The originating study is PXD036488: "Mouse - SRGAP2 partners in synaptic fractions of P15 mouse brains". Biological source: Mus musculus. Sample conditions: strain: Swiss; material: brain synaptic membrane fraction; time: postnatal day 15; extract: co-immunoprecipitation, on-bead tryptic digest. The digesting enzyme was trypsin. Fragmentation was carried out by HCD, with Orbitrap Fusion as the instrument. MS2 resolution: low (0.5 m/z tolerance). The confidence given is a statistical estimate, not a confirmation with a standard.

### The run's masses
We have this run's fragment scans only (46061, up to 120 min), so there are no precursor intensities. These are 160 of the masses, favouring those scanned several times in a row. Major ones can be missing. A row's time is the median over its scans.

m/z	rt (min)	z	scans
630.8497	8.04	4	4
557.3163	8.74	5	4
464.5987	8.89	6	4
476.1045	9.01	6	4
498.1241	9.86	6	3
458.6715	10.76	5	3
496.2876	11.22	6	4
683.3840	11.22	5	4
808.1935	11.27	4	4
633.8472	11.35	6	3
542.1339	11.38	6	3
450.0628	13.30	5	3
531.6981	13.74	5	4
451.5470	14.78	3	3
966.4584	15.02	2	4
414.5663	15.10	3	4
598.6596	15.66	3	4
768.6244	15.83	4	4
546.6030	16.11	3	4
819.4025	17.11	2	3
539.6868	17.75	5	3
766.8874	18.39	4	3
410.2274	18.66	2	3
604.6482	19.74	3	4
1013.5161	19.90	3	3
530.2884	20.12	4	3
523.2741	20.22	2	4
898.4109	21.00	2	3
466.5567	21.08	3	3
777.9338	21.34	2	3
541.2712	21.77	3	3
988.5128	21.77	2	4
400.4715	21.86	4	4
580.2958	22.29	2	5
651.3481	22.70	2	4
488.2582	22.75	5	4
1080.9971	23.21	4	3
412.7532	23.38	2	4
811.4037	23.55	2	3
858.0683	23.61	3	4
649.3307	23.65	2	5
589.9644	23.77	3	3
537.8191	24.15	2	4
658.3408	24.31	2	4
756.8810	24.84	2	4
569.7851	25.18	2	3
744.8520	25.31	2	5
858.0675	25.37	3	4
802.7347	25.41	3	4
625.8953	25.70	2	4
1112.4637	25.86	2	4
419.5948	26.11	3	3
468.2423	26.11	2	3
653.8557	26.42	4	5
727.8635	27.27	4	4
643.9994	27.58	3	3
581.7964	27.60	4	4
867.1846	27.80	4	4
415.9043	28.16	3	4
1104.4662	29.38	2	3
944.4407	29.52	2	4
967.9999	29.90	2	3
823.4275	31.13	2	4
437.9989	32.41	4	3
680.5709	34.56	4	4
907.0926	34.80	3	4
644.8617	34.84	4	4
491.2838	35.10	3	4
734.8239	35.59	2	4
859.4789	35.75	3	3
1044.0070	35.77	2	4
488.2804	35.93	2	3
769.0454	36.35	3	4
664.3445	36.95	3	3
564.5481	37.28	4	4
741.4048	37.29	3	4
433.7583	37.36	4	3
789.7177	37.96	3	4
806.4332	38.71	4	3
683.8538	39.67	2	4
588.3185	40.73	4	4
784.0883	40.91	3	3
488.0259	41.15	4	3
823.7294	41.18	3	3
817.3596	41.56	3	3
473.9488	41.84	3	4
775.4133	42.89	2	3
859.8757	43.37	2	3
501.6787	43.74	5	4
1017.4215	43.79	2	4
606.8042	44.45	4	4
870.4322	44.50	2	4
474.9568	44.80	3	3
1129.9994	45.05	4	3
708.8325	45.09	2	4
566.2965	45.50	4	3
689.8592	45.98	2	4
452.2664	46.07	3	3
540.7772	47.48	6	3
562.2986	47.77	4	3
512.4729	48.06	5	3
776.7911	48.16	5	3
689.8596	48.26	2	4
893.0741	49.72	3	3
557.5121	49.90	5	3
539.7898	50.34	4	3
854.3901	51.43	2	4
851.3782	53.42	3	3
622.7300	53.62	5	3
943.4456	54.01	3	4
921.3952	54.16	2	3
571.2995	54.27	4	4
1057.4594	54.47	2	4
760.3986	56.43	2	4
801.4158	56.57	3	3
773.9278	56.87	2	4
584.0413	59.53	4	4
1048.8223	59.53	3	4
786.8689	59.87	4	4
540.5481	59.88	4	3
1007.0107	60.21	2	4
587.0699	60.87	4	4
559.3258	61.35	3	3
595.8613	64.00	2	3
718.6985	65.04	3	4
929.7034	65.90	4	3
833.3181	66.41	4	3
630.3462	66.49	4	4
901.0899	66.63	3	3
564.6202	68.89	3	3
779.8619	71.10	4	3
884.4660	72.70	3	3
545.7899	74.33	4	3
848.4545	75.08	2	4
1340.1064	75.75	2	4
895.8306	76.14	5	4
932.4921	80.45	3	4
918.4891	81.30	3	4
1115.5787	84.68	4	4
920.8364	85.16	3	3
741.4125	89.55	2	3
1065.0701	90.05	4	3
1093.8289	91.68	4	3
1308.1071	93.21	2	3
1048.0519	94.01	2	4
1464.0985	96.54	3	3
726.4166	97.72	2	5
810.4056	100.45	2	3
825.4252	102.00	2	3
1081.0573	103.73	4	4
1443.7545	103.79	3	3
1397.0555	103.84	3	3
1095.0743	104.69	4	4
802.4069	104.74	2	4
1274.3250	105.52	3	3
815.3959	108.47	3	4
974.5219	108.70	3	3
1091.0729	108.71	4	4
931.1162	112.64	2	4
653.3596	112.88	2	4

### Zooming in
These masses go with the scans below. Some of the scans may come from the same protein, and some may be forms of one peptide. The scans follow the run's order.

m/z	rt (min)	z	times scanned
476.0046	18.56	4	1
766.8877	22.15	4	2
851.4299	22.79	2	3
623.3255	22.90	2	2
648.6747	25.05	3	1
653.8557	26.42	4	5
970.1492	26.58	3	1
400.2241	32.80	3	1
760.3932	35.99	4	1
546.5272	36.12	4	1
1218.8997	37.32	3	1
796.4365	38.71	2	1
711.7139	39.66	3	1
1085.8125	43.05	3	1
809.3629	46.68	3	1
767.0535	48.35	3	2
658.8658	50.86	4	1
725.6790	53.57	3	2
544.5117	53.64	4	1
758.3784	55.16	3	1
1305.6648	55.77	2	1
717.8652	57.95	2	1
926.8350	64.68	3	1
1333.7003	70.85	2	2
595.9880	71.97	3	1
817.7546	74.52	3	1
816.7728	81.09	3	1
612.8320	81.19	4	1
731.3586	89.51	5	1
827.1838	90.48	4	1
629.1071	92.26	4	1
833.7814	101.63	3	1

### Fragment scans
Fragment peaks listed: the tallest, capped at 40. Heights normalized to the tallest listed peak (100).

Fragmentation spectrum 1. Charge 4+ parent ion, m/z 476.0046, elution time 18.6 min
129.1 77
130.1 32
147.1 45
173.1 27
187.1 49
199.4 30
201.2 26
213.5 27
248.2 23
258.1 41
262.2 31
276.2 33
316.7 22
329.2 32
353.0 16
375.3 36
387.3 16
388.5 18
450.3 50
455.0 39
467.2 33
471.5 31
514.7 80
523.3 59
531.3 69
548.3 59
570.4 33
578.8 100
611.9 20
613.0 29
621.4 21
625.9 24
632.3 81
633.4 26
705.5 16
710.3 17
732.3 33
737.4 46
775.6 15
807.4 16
Assignment: KQREEEVEQLTGVVEK (very strong)
Explained peaks: 129.1 is y_1-H2O or b_2++ | 147.1 is y_1 | 276.2 is y_2 | 316.7 is y_6++ | 375.3 is y_3 | 450.3 is b_7++ | 471.5 is parent-H2O++++ | 514.7 is b_8++ | 531.3 is y_5 | 578.8 is b_9++ | 632.3 is y_6 | 633.4 is y_6 iso1 | 705.5 is b_12-H2O++

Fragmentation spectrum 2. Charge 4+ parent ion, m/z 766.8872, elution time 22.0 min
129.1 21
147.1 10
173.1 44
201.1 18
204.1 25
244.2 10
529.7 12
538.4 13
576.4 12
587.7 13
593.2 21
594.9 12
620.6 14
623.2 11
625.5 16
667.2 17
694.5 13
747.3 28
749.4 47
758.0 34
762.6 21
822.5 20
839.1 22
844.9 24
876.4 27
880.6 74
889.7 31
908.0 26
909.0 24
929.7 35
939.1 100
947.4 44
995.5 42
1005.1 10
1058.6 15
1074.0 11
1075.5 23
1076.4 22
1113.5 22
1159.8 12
Assignment: RALSQAGEATAGHPEEATVIQAESQAKEGK (strong)
Explained peaks: 129.1 is a_1 or y_1-H2O | 147.1 is y_1 | 204.1 is y_2 | 594.9 is y_11++ | 667.2 is b_7-NH3 | 747.3 is y_7 | 762.6 is parent-H2O++++ | 839.1 is b_17++ | 876.4 is y_8 | 880.6 is b_18-H2O++ | 889.7 is b_18++ | 908.0 is y_17++ | 939.1 is b_19++ | 947.4 is y_9 | 995.5 is b_20++ | 1005.1 is y_19++ | 1075.5 is y_10 | 1113.5 is b_12 | 1159.8 is b_23++

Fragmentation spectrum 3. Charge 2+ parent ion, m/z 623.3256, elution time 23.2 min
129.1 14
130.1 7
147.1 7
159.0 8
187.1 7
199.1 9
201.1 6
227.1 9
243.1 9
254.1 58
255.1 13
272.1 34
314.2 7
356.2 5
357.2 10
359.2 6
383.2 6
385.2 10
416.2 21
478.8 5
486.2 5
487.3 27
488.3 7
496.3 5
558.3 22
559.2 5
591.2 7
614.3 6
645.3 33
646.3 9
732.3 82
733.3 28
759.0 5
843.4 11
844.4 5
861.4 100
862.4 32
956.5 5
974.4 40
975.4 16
Assignment: ASLLESSAAGSPR (very strong)
Explained peaks: 159.0 is b_2 | 254.1 is b_3-H2O or y_2-H2O | 272.1 is y_2 or b_3 | 314.2 is y_7-H2O++ | 357.2 is a_4 | 359.2 is y_3 | 385.2 is b_4 | 416.2 is y_4 | 478.8 is y_10-H2O++ | 486.2 is a_5 | 487.3 is y_5 | 488.3 is y_5 iso1 | 496.3 is b_5-H2O | 558.3 is y_6 | 559.2 is y_6 iso1 | 614.3 is parent-H2O++ | 645.3 is y_7 | 646.3 is y_7 iso1 | 732.3 is y_8 | 733.3 is y_8 iso1 | 843.4 is y_9-H2O | 861.4 is y_9 | 862.4 is y_9 iso1 | 974.4 is y_10 | 975.4 is y_10 iso1

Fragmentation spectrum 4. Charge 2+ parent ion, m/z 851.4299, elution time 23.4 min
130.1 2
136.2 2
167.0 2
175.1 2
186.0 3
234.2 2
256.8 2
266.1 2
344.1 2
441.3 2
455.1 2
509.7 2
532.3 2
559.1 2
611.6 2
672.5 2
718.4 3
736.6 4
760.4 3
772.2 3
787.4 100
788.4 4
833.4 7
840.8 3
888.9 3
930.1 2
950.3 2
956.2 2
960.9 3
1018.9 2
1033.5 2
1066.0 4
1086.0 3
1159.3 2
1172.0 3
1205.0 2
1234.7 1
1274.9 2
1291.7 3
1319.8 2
Assignment: EESYMFKELEKIR (very weak)
Explained peaks: 136.2 is immonium Y | 175.1 is y_1 | 787.4 is y_6 | 788.4 is y_6 iso1

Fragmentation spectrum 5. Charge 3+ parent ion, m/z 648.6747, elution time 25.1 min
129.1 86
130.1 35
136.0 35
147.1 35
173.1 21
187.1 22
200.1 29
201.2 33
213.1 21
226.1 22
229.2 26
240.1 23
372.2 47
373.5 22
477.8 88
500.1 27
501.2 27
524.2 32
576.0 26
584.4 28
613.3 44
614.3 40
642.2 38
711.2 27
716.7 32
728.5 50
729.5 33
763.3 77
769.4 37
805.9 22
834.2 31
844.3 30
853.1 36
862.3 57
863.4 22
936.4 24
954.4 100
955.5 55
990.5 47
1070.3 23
Assignment: (-17.03)-QKPPEAEVQPEDGALPKK (strong)
Explained peaks: 129.1 is y_1-H2O | 147.1 is y_1 | 240.1 is b_2 | 372.2 is y_3 | 477.8 is y_9++ | 613.3 is y_6 | 728.5 is y_7 | 763.3 is b_7 | 853.1 is y_16++ | 862.3 is b_8 | 863.4 is b_8 iso1 | 936.4 is y_9-H2O | 954.4 is y_9 | 955.5 is y_9 iso1 | 990.5 is b_9

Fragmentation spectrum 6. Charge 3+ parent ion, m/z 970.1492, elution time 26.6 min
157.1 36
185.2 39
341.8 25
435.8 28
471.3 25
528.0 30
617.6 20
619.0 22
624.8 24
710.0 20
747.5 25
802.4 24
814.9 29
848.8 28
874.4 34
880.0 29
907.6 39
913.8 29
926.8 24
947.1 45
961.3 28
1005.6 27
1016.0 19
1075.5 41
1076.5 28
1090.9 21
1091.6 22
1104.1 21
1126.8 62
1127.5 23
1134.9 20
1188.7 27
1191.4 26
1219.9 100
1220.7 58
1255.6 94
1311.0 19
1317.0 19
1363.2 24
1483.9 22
Compared with scan 2, this peptide measures about 156.09 Da lighter. The peaks in common include scan 2's y_7, y_10 and y_17++.
Assignment: ALSQAGEATAGHPEEATVIQAESQAKEGK (strong)
Explained peaks: 157.1 is a_2 | 185.2 is b_2 | 471.3 is b_5 | 528.0 is b_6 | 747.5 is y_7 | 802.4 is b_17-H2O++ | 880.0 is y_26+++ | 907.6 is y_17++ | 1075.5 is y_10 | 1090.9 is y_21++ | 1126.8 is y_22++ | 1188.7 is y_11 | 1191.4 is y_23++ or b_13 | 1219.9 is y_24++

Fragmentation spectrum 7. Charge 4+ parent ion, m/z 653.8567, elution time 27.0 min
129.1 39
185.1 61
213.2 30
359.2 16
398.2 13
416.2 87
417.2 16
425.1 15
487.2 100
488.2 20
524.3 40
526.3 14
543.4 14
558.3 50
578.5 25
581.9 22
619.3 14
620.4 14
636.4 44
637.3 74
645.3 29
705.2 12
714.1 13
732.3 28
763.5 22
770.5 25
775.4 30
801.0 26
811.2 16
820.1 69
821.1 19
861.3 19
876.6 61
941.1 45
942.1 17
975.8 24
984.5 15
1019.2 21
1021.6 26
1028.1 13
Against scan 3, this peptide measures about 1366.76 Da heavier. Recurring here: that scan's y_3, y_4, y_5, y_6, y_7, y_8 and y_9.
Assignment: VITEKPSVQTQRASLLESSAAGSPR (very strong)
Explained peaks: 185.1 is a_2 | 213.2 is b_2 | 359.2 is y_3 | 398.2 is y_4-H2O | 416.2 is y_4 | 417.2 is y_4 iso1 | 425.1 is b_4-H2O | 487.2 is y_5 | 488.2 is y_5 iso1 | 558.3 is y_6 | 620.4 is y_18+++ | 645.3 is y_7 | 732.3 is y_8 | 763.5 is b_14++ | 801.0 is y_23+++ | 820.1 is b_15++ | 861.3 is y_9 | 876.6 is b_16++ | 941.1 is b_17++ | 984.5 is b_18++ | 1019.2 is b_19-H2O++ | 1021.6 is y_20++ | 1028.1 is b_19++

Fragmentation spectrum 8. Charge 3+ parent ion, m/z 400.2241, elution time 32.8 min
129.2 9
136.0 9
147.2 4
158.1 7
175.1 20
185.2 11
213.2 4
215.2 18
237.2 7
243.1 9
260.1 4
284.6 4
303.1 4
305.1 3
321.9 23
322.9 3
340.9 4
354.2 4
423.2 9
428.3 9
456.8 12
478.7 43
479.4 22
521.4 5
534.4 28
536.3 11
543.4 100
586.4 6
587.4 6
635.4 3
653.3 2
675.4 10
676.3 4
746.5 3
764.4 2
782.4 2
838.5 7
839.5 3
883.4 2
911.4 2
Assignment: IETYRLTFR (very strong)
Explained peaks: 136.0 is immonium Y | 158.1 is y_1-NH3 | 175.1 is y_1 | 215.2 is a_2 | 243.1 is b_2 | 305.1 is y_2-NH3 | 423.2 is y_3 | 428.3 is y_6++ | 478.7 is y_7++ | 534.4 is y_8-H2O++ | 536.3 is y_4 | 543.4 is y_8++ | 675.4 is y_5-NH3 | 676.3 is y_5-NH3 iso1 | 838.5 is y_6-NH3 | 839.5 is y_6-NH3 iso1

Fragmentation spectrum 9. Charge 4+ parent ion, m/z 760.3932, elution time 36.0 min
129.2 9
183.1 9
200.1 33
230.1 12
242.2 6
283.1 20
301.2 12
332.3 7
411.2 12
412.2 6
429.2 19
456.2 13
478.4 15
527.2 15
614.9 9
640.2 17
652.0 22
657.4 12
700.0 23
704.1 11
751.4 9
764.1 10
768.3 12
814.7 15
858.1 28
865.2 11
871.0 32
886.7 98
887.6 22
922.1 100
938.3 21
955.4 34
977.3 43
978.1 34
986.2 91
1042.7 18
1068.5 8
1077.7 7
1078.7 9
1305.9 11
Assignment: AQTQPDDQAIQAGSTQGLQEGVLVRDGKK (very strong)
Explained peaks: 129.2 is y_1-H2O | 183.1 is b_2-NH3 | 200.1 is b_2 | 283.1 is b_3-H2O | 301.2 is b_3 | 332.3 is y_3 | 411.2 is b_4-H2O | 429.2 is b_4 | 478.4 is b_9++ | 700.0 is y_13++ | 764.1 is y_14++ | 814.7 is y_15++ | 858.1 is y_16++ | 871.0 is y_25+++ | 886.7 is y_17++ | 922.1 is y_18++ | 938.3 is b_9-NH3 | 955.4 is b_9 | 986.2 is y_19++ | 1042.7 is y_20++ | 1068.5 is b_10 | 1305.9 is y_25++

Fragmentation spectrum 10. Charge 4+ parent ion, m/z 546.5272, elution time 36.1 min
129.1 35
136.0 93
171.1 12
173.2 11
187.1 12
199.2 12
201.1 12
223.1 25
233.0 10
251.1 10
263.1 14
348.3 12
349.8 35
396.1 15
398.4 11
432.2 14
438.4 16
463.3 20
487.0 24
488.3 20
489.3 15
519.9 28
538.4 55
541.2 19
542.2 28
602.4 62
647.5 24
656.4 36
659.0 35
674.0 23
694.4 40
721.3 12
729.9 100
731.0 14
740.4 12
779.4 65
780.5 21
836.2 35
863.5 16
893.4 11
Assignment: YSDM(+15.99)IVAAIQAEKNRAGSSR (very strong)
Explained peaks: 136.0 is immonium Y | 223.1 is a_2 | 233.0 is b_2-H2O | 251.1 is b_2 | 438.4 is y_8++ | 487.0 is y_14+++ | 538.4 is y_10++ | 542.2 is parent-H2O++++ | 602.4 is y_11++ | 659.0 is y_12++ | 694.4 is y_13++ | 729.9 is y_14++ | 779.4 is y_15++ | 836.2 is y_16++

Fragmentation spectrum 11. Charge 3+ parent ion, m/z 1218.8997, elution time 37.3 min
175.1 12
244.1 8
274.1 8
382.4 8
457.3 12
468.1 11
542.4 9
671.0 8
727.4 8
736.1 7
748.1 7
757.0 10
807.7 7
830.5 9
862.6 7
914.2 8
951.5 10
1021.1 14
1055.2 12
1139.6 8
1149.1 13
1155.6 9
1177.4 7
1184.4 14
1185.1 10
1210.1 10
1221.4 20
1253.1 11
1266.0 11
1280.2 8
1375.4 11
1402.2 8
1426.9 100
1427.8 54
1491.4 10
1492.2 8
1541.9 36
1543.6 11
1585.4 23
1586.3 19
Assignment: AENGLSTEPSSAAAAQEPDDSSAGQAEPVPRTEEVR as its M+1 isotope (strong)
Explained peaks: 175.1 is y_1 | 274.1 is y_2 | 457.3 is a_5 | 468.1 is b_5-NH3 | 914.2 is b_19++ | 951.5 is y_28+++ | 1149.1 is y_21++ | 1177.4 is b_25-H2O++ | 1184.4 is y_22++ | 1426.9 is y_28++ | 1491.4 is y_29++ | 1541.9 is y_30++ | 1585.4 is y_31++

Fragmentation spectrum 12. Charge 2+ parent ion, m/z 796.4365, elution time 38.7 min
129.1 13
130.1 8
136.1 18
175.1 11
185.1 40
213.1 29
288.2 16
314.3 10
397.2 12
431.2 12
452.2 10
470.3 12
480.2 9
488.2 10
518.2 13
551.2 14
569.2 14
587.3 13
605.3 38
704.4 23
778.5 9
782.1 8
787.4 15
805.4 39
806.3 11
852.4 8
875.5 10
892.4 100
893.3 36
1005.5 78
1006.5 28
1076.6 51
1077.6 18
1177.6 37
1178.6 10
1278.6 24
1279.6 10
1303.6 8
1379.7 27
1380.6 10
Assignment: VLTTTALSTVSSGAQR (very strong)
Explained peaks: 175.1 is y_1 | 185.1 is a_2 | 213.1 is b_2 | 314.3 is b_3 | 397.2 is b_4-H2O | 431.2 is y_4 | 488.2 is a_5 | 518.2 is y_5 | 569.2 is b_6-H2O | 587.3 is b_6 | 605.3 is y_6 | 704.4 is y_7 | 805.4 is y_8 | 806.3 is y_8 iso1 | 875.5 is y_9-NH3 | 892.4 is y_9 | 893.3 is y_9 iso1 | 1005.5 is y_10 | 1006.5 is y_10 iso1 | 1076.6 is y_11 | 1077.6 is y_11 iso1 | 1177.6 is y_12 | 1178.6 is y_12 iso1 | 1278.6 is y_13 | 1279.6 is y_13 iso1 | 1379.7 is y_14 | 1380.6 is y_14 iso1

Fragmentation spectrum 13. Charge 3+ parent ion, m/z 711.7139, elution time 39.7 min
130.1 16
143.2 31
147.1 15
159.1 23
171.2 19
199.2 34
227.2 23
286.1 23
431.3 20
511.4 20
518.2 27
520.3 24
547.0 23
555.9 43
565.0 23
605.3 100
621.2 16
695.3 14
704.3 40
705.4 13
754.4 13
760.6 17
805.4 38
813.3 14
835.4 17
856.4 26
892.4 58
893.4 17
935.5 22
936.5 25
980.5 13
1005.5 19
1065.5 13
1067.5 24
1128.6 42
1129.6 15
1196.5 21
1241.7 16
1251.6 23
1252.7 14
Against scan 12, this peptide measures about 541.26 Da heavier. Recurring here: scan 12's y_4, y_5, y_6, y_7, y_8, y_9 and y_10. Shifted by that mass: scan 12's b_2 to 754.4 (b_8 here), b_6 to 1128.6 (b_12 here).
Assignment: SGSPGRVLTTTALSTVSSGAQR (strong)
Explained peaks: 286.1 is y_2-NH3 | 431.3 is y_4 | 518.2 is y_5 | 520.3 is b_11-H2O++ | 555.9 is b_12-H2O++ | 565.0 is b_12++ | 605.3 is y_6 | 621.2 is b_13++ | 704.3 is y_7 | 705.4 is y_7 iso1 | 754.4 is b_8 | 805.4 is y_8 | 892.4 is y_9 | 893.4 is y_9 iso1 | 980.5 is b_21++ | 1005.5 is y_10 | 1128.6 is b_12 | 1129.6 is b_12 iso1 | 1241.7 is b_13

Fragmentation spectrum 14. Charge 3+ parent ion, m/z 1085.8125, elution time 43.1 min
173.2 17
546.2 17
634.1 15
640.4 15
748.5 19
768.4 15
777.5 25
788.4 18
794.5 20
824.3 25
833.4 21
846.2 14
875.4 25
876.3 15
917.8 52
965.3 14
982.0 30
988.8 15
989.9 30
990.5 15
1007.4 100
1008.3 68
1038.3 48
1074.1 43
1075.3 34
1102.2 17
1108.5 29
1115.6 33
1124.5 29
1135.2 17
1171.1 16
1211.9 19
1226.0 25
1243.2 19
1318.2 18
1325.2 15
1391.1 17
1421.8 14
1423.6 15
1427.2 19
Assignment: SLDRPAKDSEGSSDSDADELATPYSNQGLDN as its M+1 isotope (strong)
Explained peaks: 173.2 is a_2 | 546.2 is y_5 | 640.4 is b_6 | 768.4 is b_7 | 824.3 is b_16++ | 917.8 is b_18++ | 982.0 is b_19++ | 990.5 is y_9-NH3 | 1007.4 is y_9 | 1008.3 is y_9 iso1 | 1038.3 is b_20++ | 1074.1 is b_21++ | 1108.5 is y_10 | 1115.6 is b_22-H2O++ | 1124.5 is b_22++ | 1421.8 is y_13

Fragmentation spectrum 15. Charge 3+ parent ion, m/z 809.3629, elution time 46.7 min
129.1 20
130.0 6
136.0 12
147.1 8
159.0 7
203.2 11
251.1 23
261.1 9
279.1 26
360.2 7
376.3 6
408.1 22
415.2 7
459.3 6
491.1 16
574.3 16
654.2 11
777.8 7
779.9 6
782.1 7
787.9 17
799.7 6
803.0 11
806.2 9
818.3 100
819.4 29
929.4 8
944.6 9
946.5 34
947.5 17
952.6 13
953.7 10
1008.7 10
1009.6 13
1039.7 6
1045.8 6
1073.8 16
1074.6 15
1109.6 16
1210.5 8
Assignment: no reliable match

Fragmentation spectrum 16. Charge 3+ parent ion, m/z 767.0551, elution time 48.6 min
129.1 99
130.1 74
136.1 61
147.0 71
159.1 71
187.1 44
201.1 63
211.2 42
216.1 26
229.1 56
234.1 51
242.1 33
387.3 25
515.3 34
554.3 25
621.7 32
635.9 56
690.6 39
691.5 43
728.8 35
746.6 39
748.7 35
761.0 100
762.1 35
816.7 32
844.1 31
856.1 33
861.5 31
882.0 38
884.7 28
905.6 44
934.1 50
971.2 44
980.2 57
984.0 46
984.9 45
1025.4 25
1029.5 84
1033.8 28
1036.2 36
Assignment: DLLQEHRSQYPEIEEVVSK (very strong)
Explained peaks: 129.1 is y_1-H2O | 136.1 is immonium Y | 147.0 is y_1 | 201.1 is a_2 | 216.1 is y_2-H2O | 229.1 is b_2 | 234.1 is y_2 | 515.3 is y_9++ | 554.3 is b_9++ | 635.9 is b_10++ | 728.8 is y_18+++ | 748.7 is b_12++ | 761.0 is parent-H2O+++ | 984.0 is b_16++ | 1025.4 is b_17-NH3++ | 1029.5 is y_9 | 1033.8 is b_17++ | 1036.2 is y_17++

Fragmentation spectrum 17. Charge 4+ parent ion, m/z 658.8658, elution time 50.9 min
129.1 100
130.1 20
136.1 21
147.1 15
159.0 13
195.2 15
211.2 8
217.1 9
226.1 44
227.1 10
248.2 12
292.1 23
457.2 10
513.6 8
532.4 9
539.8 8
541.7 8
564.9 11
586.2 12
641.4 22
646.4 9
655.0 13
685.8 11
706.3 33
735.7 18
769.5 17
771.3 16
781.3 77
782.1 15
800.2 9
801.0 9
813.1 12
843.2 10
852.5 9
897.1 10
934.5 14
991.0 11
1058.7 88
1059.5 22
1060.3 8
Assignment: YKPQPLINHAPRLDSEGIELITK (strong)
Explained peaks: 129.1 is y_1-H2O | 136.1 is immonium Y | 147.1 is y_1 | 195.2 is b_3++ | 248.2 is y_2 | 292.1 is b_2 | 457.2 is y_4-NH3 | 586.2 is y_5-NH3 or a_5 | 706.3 is y_19+++ | 735.7 is y_13++ | 771.3 is y_14++ | 781.3 is y_21+++ | 897.1 is y_16++ | 1058.7 is y_19++

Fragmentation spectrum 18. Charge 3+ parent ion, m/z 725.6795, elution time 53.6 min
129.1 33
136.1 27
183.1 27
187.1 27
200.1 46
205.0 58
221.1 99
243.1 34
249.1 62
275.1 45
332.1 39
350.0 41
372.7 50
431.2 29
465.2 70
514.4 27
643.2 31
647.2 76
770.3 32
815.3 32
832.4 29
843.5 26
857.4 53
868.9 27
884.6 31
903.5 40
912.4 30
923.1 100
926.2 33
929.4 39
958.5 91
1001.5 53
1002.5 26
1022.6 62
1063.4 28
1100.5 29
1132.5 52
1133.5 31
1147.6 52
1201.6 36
Assignment: HHENEPANVDEATRLMAQL (very strong)
Explained peaks: 275.1 is b_2 | 372.7 is b_6++ | 465.2 is b_8++ | 514.4 is b_9++ | 647.2 is b_5 | 815.3 is b_7 | 832.4 is y_7 | 857.4 is b_15++ | 903.5 is y_8 | 912.4 is b_8-NH3 | 923.1 is b_16++ | 929.4 is b_8 | 958.5 is b_17++ | 1022.6 is b_18++ | 1147.6 is y_10

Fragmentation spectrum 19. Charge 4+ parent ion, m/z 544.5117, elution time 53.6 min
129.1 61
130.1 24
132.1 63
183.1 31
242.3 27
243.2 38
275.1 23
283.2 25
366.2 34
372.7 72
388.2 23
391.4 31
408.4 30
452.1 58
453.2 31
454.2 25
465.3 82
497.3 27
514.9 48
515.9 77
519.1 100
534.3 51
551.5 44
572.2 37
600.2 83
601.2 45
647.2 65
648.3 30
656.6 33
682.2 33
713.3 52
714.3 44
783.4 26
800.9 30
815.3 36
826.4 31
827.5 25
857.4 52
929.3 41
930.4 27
Same neutral mass as scan 18, in a different charge state and at about the same time. The peaks in common include scan 18's b_2, b_5, b_6++, b_7, b_8, b_8++, b_9++ and b_15++.
Assignment: HHENEPANVDEATRLMAQL (very strong)
Explained peaks: 132.1 is y_1 | 242.3 is y_2-H2O | 275.1 is b_2 | 372.7 is b_6++ | 408.4 is b_7++ | 465.3 is b_8++ | 514.9 is b_9++ | 572.2 is b_10++ or b_15+++ | 647.2 is b_5 | 648.3 is b_5 iso1 | 682.2 is b_18+++ | 713.3 is y_6-H2O | 800.9 is b_14++ | 815.3 is b_7 | 857.4 is b_15++ | 929.3 is b_8 | 930.4 is b_8 iso1

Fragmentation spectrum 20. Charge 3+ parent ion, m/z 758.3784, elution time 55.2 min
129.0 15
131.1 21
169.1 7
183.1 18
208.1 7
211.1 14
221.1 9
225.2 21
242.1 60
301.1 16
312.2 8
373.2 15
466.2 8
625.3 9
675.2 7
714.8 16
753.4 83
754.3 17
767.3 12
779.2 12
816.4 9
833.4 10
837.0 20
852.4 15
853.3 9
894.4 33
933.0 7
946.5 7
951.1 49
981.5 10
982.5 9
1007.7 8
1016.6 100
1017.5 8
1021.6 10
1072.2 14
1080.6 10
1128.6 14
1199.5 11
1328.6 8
Assignment: IQMLDDTQEAFEVPQRAPGK (very strong)
Explained peaks: 129.0 is y_1-H2O | 225.2 is b_2-NH3 | 242.1 is b_2 | 301.1 is y_3 | 373.2 is b_3 | 753.4 is y_7 | 754.3 is y_7 iso1 | 779.2 is y_14++ | 837.0 is y_15++ | 852.4 is y_8 | 853.3 is y_8 iso1 | 894.4 is y_16++ | 951.1 is y_17++ | 981.5 is y_9 | 1016.6 is y_18++ | 1080.6 is y_19++ | 1128.6 is y_10 | 1199.5 is y_11 | 1328.6 is y_12

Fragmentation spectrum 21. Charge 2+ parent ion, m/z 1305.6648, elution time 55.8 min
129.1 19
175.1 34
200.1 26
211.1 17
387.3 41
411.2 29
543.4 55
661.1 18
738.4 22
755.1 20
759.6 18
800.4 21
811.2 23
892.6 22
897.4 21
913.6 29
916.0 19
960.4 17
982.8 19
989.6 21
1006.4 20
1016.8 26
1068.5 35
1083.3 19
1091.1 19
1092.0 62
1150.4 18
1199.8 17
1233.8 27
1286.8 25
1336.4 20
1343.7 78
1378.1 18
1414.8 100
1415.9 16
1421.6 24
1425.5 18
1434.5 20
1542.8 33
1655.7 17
Against scan 9, this peptide measures about 428.23 Da lighter. Recurring here: that scan's b_2 and b_10. Shifted by that mass, divided by the ion's charge: scan 9's y_25++ to 1092.0 (y_21++ here).
Assignment: AQTQPDDQAIQAGSTQGLQEGVLVR (very strong)
Explained peaks: 175.1 is y_1 | 200.1 is b_2 | 387.3 is y_3 | 411.2 is b_4-H2O | 543.4 is y_5 | 738.4 is b_7-H2O | 800.4 is y_7 | 913.6 is y_8 | 1068.5 is b_10 | 1092.0 is y_21++ | 1199.8 is y_11 | 1286.8 is y_12 | 1343.7 is y_13 | 1414.8 is y_14 | 1415.9 is y_14 iso1 | 1542.8 is y_15

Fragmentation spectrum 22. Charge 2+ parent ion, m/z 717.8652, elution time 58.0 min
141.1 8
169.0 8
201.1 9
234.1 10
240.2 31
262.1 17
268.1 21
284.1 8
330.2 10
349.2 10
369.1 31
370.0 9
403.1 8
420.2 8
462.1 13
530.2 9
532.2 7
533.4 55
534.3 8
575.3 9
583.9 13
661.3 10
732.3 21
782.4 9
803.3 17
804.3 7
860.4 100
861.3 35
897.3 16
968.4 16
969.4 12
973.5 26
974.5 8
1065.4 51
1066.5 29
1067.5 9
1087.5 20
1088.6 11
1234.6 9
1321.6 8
Assignment: ISFNLGAAEEVER (very strong)
Explained peaks: 201.1 is b_2 | 330.2 is b_3-H2O | 403.1 is y_3 | 462.1 is b_4 | 532.2 is y_4 | 575.3 is b_5 | 661.3 is y_5 | 732.3 is y_6 | 803.3 is y_7 | 804.3 is y_7 iso1 | 860.4 is y_8 | 861.3 is y_8 iso1 | 973.5 is y_9 | 974.5 is y_9 iso1 | 1087.5 is y_10 | 1088.6 is y_10 iso1 | 1234.6 is y_11 | 1321.6 is y_12

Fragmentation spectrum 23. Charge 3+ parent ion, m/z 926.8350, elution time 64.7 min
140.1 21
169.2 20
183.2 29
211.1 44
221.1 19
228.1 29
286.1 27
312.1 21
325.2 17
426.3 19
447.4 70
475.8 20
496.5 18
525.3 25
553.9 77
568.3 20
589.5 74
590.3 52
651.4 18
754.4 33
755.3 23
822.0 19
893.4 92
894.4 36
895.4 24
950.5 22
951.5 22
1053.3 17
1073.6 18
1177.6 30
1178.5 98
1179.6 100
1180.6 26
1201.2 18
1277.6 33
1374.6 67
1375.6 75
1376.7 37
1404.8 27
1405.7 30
Assignment: KAVQGGAAAPVVGAVQPVPGMPPMPQAPR (strong)
Explained peaks: 183.2 is b_2-NH3 | 325.2 is y_3-H2O | 426.3 is b_10++ | 447.4 is y_8++ | 475.8 is b_11++ | 525.3 is b_12++ | 553.9 is b_13++ | 568.3 is y_5 | 589.5 is b_14++ | 754.4 is b_9 | 893.4 is y_8 | 894.4 is y_8 iso1 | 950.5 is b_11 | 1177.6 is b_14 | 1178.5 is y_11 | 1277.6 is y_12 | 1374.6 is y_13 | 1404.8 is b_16

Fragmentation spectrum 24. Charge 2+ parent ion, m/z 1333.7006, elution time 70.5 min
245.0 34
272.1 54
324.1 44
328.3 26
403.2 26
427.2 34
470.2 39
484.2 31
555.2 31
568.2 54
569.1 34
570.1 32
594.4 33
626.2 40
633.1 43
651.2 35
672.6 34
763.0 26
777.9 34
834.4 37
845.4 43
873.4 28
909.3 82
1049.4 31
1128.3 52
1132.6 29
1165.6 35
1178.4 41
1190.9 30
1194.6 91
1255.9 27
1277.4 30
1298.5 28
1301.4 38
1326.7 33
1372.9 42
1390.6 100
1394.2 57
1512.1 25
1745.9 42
Assignment: AVQGGAAAPVVGAVQPVPGMPPM(+15.99)PQAPR (strong)
Explained peaks: 272.1 is y_2 | 328.3 is a_4 | 484.2 is b_6 | 555.2 is b_7 | 568.2 is y_5 | 626.2 is b_8 | 873.4 is y_17++ | 909.3 is y_8 | 1049.4 is b_13 | 1194.6 is y_11 | 1298.5 is y_27++ | 1390.6 is y_13 | 1745.9 is y_17

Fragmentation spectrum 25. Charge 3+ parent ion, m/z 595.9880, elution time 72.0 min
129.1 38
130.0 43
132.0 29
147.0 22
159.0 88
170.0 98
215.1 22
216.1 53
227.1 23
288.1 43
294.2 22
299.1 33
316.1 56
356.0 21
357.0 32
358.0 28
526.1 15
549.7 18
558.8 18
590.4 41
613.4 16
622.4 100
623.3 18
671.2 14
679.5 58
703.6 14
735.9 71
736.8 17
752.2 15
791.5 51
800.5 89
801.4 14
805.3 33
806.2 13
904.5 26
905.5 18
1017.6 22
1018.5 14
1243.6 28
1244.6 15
Assignment: WELNPEIVARHFFK (very strong)
Explained peaks: 129.1 is y_1-H2O | 147.0 is y_1 | 159.0 is immonium W | 215.1 is b_3++ | 288.1 is a_2 | 294.2 is y_2 | 316.1 is b_2 | 526.1 is b_4-NH3 | 613.4 is y_10-H2O++ | 622.4 is y_10++ | 679.5 is y_11++ | 735.9 is y_12++ | 800.5 is y_13++ | 805.3 is y_6 | 806.2 is y_6 iso1 | 904.5 is y_7 | 905.5 is y_7 iso1 | 1017.6 is y_8 | 1018.5 is y_8 iso1 | 1243.6 is y_10 | 1244.6 is y_10 iso1

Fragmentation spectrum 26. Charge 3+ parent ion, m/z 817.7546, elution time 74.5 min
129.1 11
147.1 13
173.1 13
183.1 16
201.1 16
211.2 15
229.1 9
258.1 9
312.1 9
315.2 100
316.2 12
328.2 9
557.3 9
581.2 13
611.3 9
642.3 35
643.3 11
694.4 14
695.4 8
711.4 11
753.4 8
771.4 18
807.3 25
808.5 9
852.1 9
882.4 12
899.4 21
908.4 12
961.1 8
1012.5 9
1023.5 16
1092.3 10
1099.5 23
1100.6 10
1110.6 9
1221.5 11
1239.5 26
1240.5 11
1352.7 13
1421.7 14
Assignment: DATGHVLLTDSELSLQEPMVPAK (very strong)
Explained peaks: 129.1 is y_1-H2O | 147.1 is y_1 | 173.1 is b_4++ | 201.1 is y_2-NH3 | 315.2 is y_3 | 581.2 is b_6 | 611.3 is b_12-H2O++ | 642.3 is y_6 | 643.3 is y_6 iso1 | 694.4 is b_7 | 711.4 is b_14-H2O++ | 753.4 is y_7-H2O | 771.4 is y_7 | 807.3 is b_8 | 808.5 is b_8 iso1 | 882.4 is y_8-NH3 | 899.4 is y_8 | 908.4 is b_9 | 1012.5 is y_9 | 1023.5 is b_10 | 1099.5 is y_10 | 1100.6 is y_10 iso1 | 1110.6 is b_11 | 1221.5 is b_12-H2O | 1239.5 is b_12 | 1240.5 is b_12 iso1 | 1352.7 is b_13 | 1421.7 is b_14-H2O

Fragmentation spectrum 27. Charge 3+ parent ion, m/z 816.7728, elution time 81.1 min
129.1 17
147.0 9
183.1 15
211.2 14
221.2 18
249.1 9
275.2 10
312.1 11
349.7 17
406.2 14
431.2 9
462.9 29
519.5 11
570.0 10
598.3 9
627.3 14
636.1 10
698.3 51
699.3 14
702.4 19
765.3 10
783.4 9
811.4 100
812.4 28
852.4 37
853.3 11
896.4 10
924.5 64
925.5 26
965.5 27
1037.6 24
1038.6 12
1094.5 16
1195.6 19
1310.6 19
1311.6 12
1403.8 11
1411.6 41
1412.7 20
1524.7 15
Assignment: RMEPIAIIITDTEISEFDVKK (very strong)
Explained peaks: 129.1 is a_1 or y_1-H2O | 147.0 is y_1 | 275.2 is y_2 | 349.7 is b_6++ | 406.2 is b_7++ | 462.9 is b_8++ | 519.5 is b_9++ | 570.0 is b_10++ | 598.3 is y_10++ | 627.3 is b_5 | 698.3 is b_6 | 699.3 is b_6 iso1 | 765.3 is y_6 | 783.4 is a_7 | 811.4 is b_7 | 812.4 is b_7 iso1 | 852.4 is y_7 | 853.3 is y_7 iso1 | 924.5 is b_8 | 925.5 is b_8 iso1 | 965.5 is y_8 | 1037.6 is b_9 | 1038.6 is b_9 iso1 | 1094.5 is y_9 | 1195.6 is y_10 | 1310.6 is y_11 | 1311.6 is y_11 iso1 | 1411.6 is y_12 | 1412.7 is y_12 iso1 | 1524.7 is y_13

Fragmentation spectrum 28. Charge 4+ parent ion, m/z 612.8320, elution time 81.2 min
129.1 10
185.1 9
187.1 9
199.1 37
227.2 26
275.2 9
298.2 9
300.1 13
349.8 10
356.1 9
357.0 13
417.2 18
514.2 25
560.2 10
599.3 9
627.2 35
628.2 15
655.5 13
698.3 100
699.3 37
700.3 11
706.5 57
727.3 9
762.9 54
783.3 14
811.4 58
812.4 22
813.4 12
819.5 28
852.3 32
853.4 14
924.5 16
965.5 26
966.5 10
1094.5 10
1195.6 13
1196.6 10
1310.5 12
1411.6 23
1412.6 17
The same neutral mass as scan 27, in a different charge state and at about the same time. The peaks in common include scan 27's b_8, y_2, y_7, y_8, y_9, y_10, y_11 and y_12.
Assignment: RMEPIAIIITDTEISEFDVKK (very strong)
Explained peaks: 129.1 is a_1 or y_1-H2O | 275.2 is y_2 | 349.8 is b_6++ | 417.2 is b_3 | 514.2 is b_4 | 599.3 is a_5 | 627.2 is b_5 | 628.2 is b_5 iso1 | 698.3 is b_6 | 699.3 is b_6 iso1 | 706.5 is y_12++ | 762.9 is y_13++ | 811.4 is b_7 | 812.4 is b_7 iso1 | 819.5 is y_14++ | 852.3 is y_7 | 853.4 is y_7 iso1 | 924.5 is b_8 | 965.5 is y_8 | 966.5 is y_8 iso1 | 1094.5 is y_9 | 1195.6 is y_10 | 1196.6 is y_10 iso1 | 1310.5 is y_11 | 1411.6 is y_12 | 1412.6 is y_12 iso1

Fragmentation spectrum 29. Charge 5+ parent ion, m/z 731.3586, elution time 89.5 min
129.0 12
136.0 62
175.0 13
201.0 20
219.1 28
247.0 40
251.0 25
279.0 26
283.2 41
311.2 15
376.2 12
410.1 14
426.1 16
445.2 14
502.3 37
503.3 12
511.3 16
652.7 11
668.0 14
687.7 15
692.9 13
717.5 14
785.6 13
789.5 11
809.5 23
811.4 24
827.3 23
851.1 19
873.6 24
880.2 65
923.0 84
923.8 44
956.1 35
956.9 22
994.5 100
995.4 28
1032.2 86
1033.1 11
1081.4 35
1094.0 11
Assignment: MDYFLDVESAHRLLDVESAQRFFYSQGAQAR as its M+3 isotope (very strong)
Explained peaks: 136.0 is immonium Y | 175.0 is y_1 | 219.1 is a_2 | 247.0 is b_2 | 410.1 is b_3 | 445.2 is y_4 | 502.3 is y_5 | 503.3 is y_5 iso1 | 717.5 is y_7 | 789.5 is b_13++ | 827.3 is y_21+++ | 851.1 is y_22+++ | 873.6 is y_15++ | 880.2 is y_8 or y_23+++ | 923.0 is y_16++ or y_24+++ | 956.1 is y_25+++ | 994.5 is y_26+++ | 1032.2 is y_27+++ | 1094.0 is y_19++

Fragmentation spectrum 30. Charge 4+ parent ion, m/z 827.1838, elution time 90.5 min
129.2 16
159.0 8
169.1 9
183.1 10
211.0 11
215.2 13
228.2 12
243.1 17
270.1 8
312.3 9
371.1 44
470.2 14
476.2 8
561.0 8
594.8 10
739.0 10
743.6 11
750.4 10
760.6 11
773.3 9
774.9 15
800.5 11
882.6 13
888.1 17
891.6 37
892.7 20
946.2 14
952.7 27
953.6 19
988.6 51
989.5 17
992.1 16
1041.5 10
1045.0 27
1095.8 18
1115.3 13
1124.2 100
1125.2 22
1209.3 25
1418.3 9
Assignment: unknown

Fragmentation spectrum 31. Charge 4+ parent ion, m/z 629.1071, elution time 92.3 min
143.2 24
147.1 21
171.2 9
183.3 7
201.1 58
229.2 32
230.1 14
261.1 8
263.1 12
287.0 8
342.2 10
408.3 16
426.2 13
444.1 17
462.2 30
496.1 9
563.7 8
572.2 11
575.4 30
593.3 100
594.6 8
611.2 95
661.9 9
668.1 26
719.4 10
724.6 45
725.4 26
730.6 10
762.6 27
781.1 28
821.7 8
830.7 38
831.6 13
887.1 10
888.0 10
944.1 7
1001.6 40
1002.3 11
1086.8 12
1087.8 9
Assignment: DLIGIDNLVTPGREFIRLGSLSK (strong)
Explained peaks: 147.1 is y_1 | 201.1 is a_2 | 229.2 is b_2 | 342.2 is b_3 | 575.4 is y_10++ | 668.1 is y_18+++ | 730.6 is y_13++ | 762.6 is y_21+++ | 781.1 is y_14++ | 821.7 is y_15-H2O++ | 830.7 is y_15++ | 887.1 is y_16++ | 944.1 is y_17++ | 1001.6 is y_18++ | 1086.8 is y_20++

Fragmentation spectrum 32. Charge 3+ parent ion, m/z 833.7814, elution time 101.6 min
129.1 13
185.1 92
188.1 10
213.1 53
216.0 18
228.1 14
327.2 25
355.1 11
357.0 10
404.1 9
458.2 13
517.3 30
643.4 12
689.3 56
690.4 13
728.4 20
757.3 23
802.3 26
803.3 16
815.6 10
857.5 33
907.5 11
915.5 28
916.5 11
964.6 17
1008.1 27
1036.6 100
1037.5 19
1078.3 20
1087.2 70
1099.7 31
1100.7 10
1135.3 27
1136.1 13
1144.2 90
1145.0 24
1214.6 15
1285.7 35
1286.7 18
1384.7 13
Assignment: VLNTGSDVEEAVADALLLGDIRTK (very strong)
Explained peaks: 129.1 is y_1-H2O | 185.1 is a_2 | 213.1 is b_2 | 327.2 is b_3 | 404.1 is y_3 | 458.2 is y_8++ or b_9++ | 517.3 is y_4 | 643.4 is b_13++ or y_12++ | 689.3 is y_6 | 690.4 is y_6 iso1 | 728.4 is y_14++ | 802.3 is y_7 | 803.3 is y_7 iso1 | 857.5 is y_16++ | 915.5 is y_8 or b_9 | 964.6 is y_18++ | 1008.1 is y_19++ | 1036.6 is y_20++ | 1087.2 is y_21++ | 1099.7 is y_10 | 1100.7 is y_10 iso1 | 1144.2 is y_22++ | 1214.6 is y_11 | 1285.7 is y_12 | 1286.7 is y_12 iso1 | 1384.7 is y_13

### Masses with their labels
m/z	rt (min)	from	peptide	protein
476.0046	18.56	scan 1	KQREEEVEQLTGVVEK	Akap9
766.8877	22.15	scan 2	RALSQAGEATAGHPEEATVIQAESQAKEGK	Akap5
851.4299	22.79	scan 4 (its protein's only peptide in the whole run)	EESYMFKELEKIR (only a guess)	Ttc6, if the peptide is right (rests on one peptide)
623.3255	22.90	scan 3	ASLLESSAAGSPR	Akap5
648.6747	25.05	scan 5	(-17.03)-QKPPEAEVQPEDGALPKK	Akap5
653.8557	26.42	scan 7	VITEKPSVQTQRASLLESSAAGSPR	Akap5
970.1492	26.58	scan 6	ALSQAGEATAGHPEEATVIQAESQAKEGK	Akap5
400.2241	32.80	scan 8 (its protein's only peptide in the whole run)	IETYRLTFR	Map4 (rests on one peptide)
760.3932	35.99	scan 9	AQTQPDDQAIQAGSTQGLQEGVLVRDGKK	Akap5
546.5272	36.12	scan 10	YSDM(+15.99)IVAAIQAEKNRAGSSR	H1-0
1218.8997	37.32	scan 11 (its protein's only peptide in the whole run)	AENGLSTEPSSAAAAQEPDDSSAGQAEPVPRTEEVR as its M+1 isotope	UPF0688 protein C1orf174 homolog (Q80WR5) (rests on one peptide)
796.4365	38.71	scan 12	VLTTTALSTVSSGAQR	Clasp2
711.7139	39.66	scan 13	SGSPGRVLTTTALSTVSSGAQR	Clasp2
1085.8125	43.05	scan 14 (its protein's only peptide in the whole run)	SLDRPAKDSEGSSDSDADELATPYSNQGLDN as its M+1 isotope	Evi5l (rests on one peptide)
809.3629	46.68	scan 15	unassigned	-
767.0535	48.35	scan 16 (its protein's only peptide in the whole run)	DLLQEHRSQYPEIEEVVSK	Ndufaf4 (rests on one peptide)
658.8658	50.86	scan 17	YKPQPLINHAPRLDSEGIELITK	Cdk17
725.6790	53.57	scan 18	HHENEPANVDEATRLMAQL	Rbis
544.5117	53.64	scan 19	HHENEPANVDEATRLMAQL	Rbis
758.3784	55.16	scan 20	IQMLDDTQEAFEVPQRAPGK	Farp1
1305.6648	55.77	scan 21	AQTQPDDQAIQAGSTQGLQEGVLVR	Akap5
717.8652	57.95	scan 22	ISFNLGAAEEVER	Phactr1
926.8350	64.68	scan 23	KAVQGGAAAPVVGAVQPVPGMPPMPQAPR	Snrpa
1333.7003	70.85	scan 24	AVQGGAAAPVVGAVQPVPGMPPM(+15.99)PQAPR	Snrpa
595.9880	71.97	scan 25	WELNPEIVARHFFK	Mrpl9
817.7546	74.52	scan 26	DATGHVLLTDSELSLQEPMVPAK	Ppfia4
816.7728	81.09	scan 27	RMEPIAIIITDTEISEFDVKK	Akap5
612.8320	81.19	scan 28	RMEPIAIIITDTEISEFDVKK	Akap5
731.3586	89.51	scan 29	MDYFLDVESAHRLLDVESAQRFFYSQGAQAR as its M+3 isotope	Phactr1
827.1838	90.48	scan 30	unassigned	-
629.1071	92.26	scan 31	DLIGIDNLVTPGREFIRLGSLSK	Farp1
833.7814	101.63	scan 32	VLNTGSDVEEAVADALLLGDIRTK	Clasp2

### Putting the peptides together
- Scans 2, 3, 5, 6, 7, 9, 21, 27 and 28: 8 peptides of A-kinase anchor protein 5 (Akap5, D3YVF0). These scans cover residues 96-113, 158-186, 229-253, 318-347 and 652-672 of its 745 residues.
- Scans 12, 13 and 32: 3 peptides of CLIP-associating protein 2 (Clasp2, Q8BRT1). These scans cover residues 467-488 and 576-599 of its 1286 residues.
- Scans 20 and 31: 2 peptides of FERM, ARHGEF and pleckstrin domain-containing protein 1 (Farp1, F8VPU2). These scans cover residues 44-63 and 749-771 of its 1048 residues.
- Scans 22 and 29: 2 peptides of Phosphatase and actin regulator 1 (Phactr1, Q2M3X8). These scans cover residues 6-36 and 77-89 of its 580 residues.
- Scans 23 and 24: 2 peptides of U1 small nuclear ribonucleoprotein A (Snrpa, Q62189). These scans cover residues 129-157 of its 287 residues.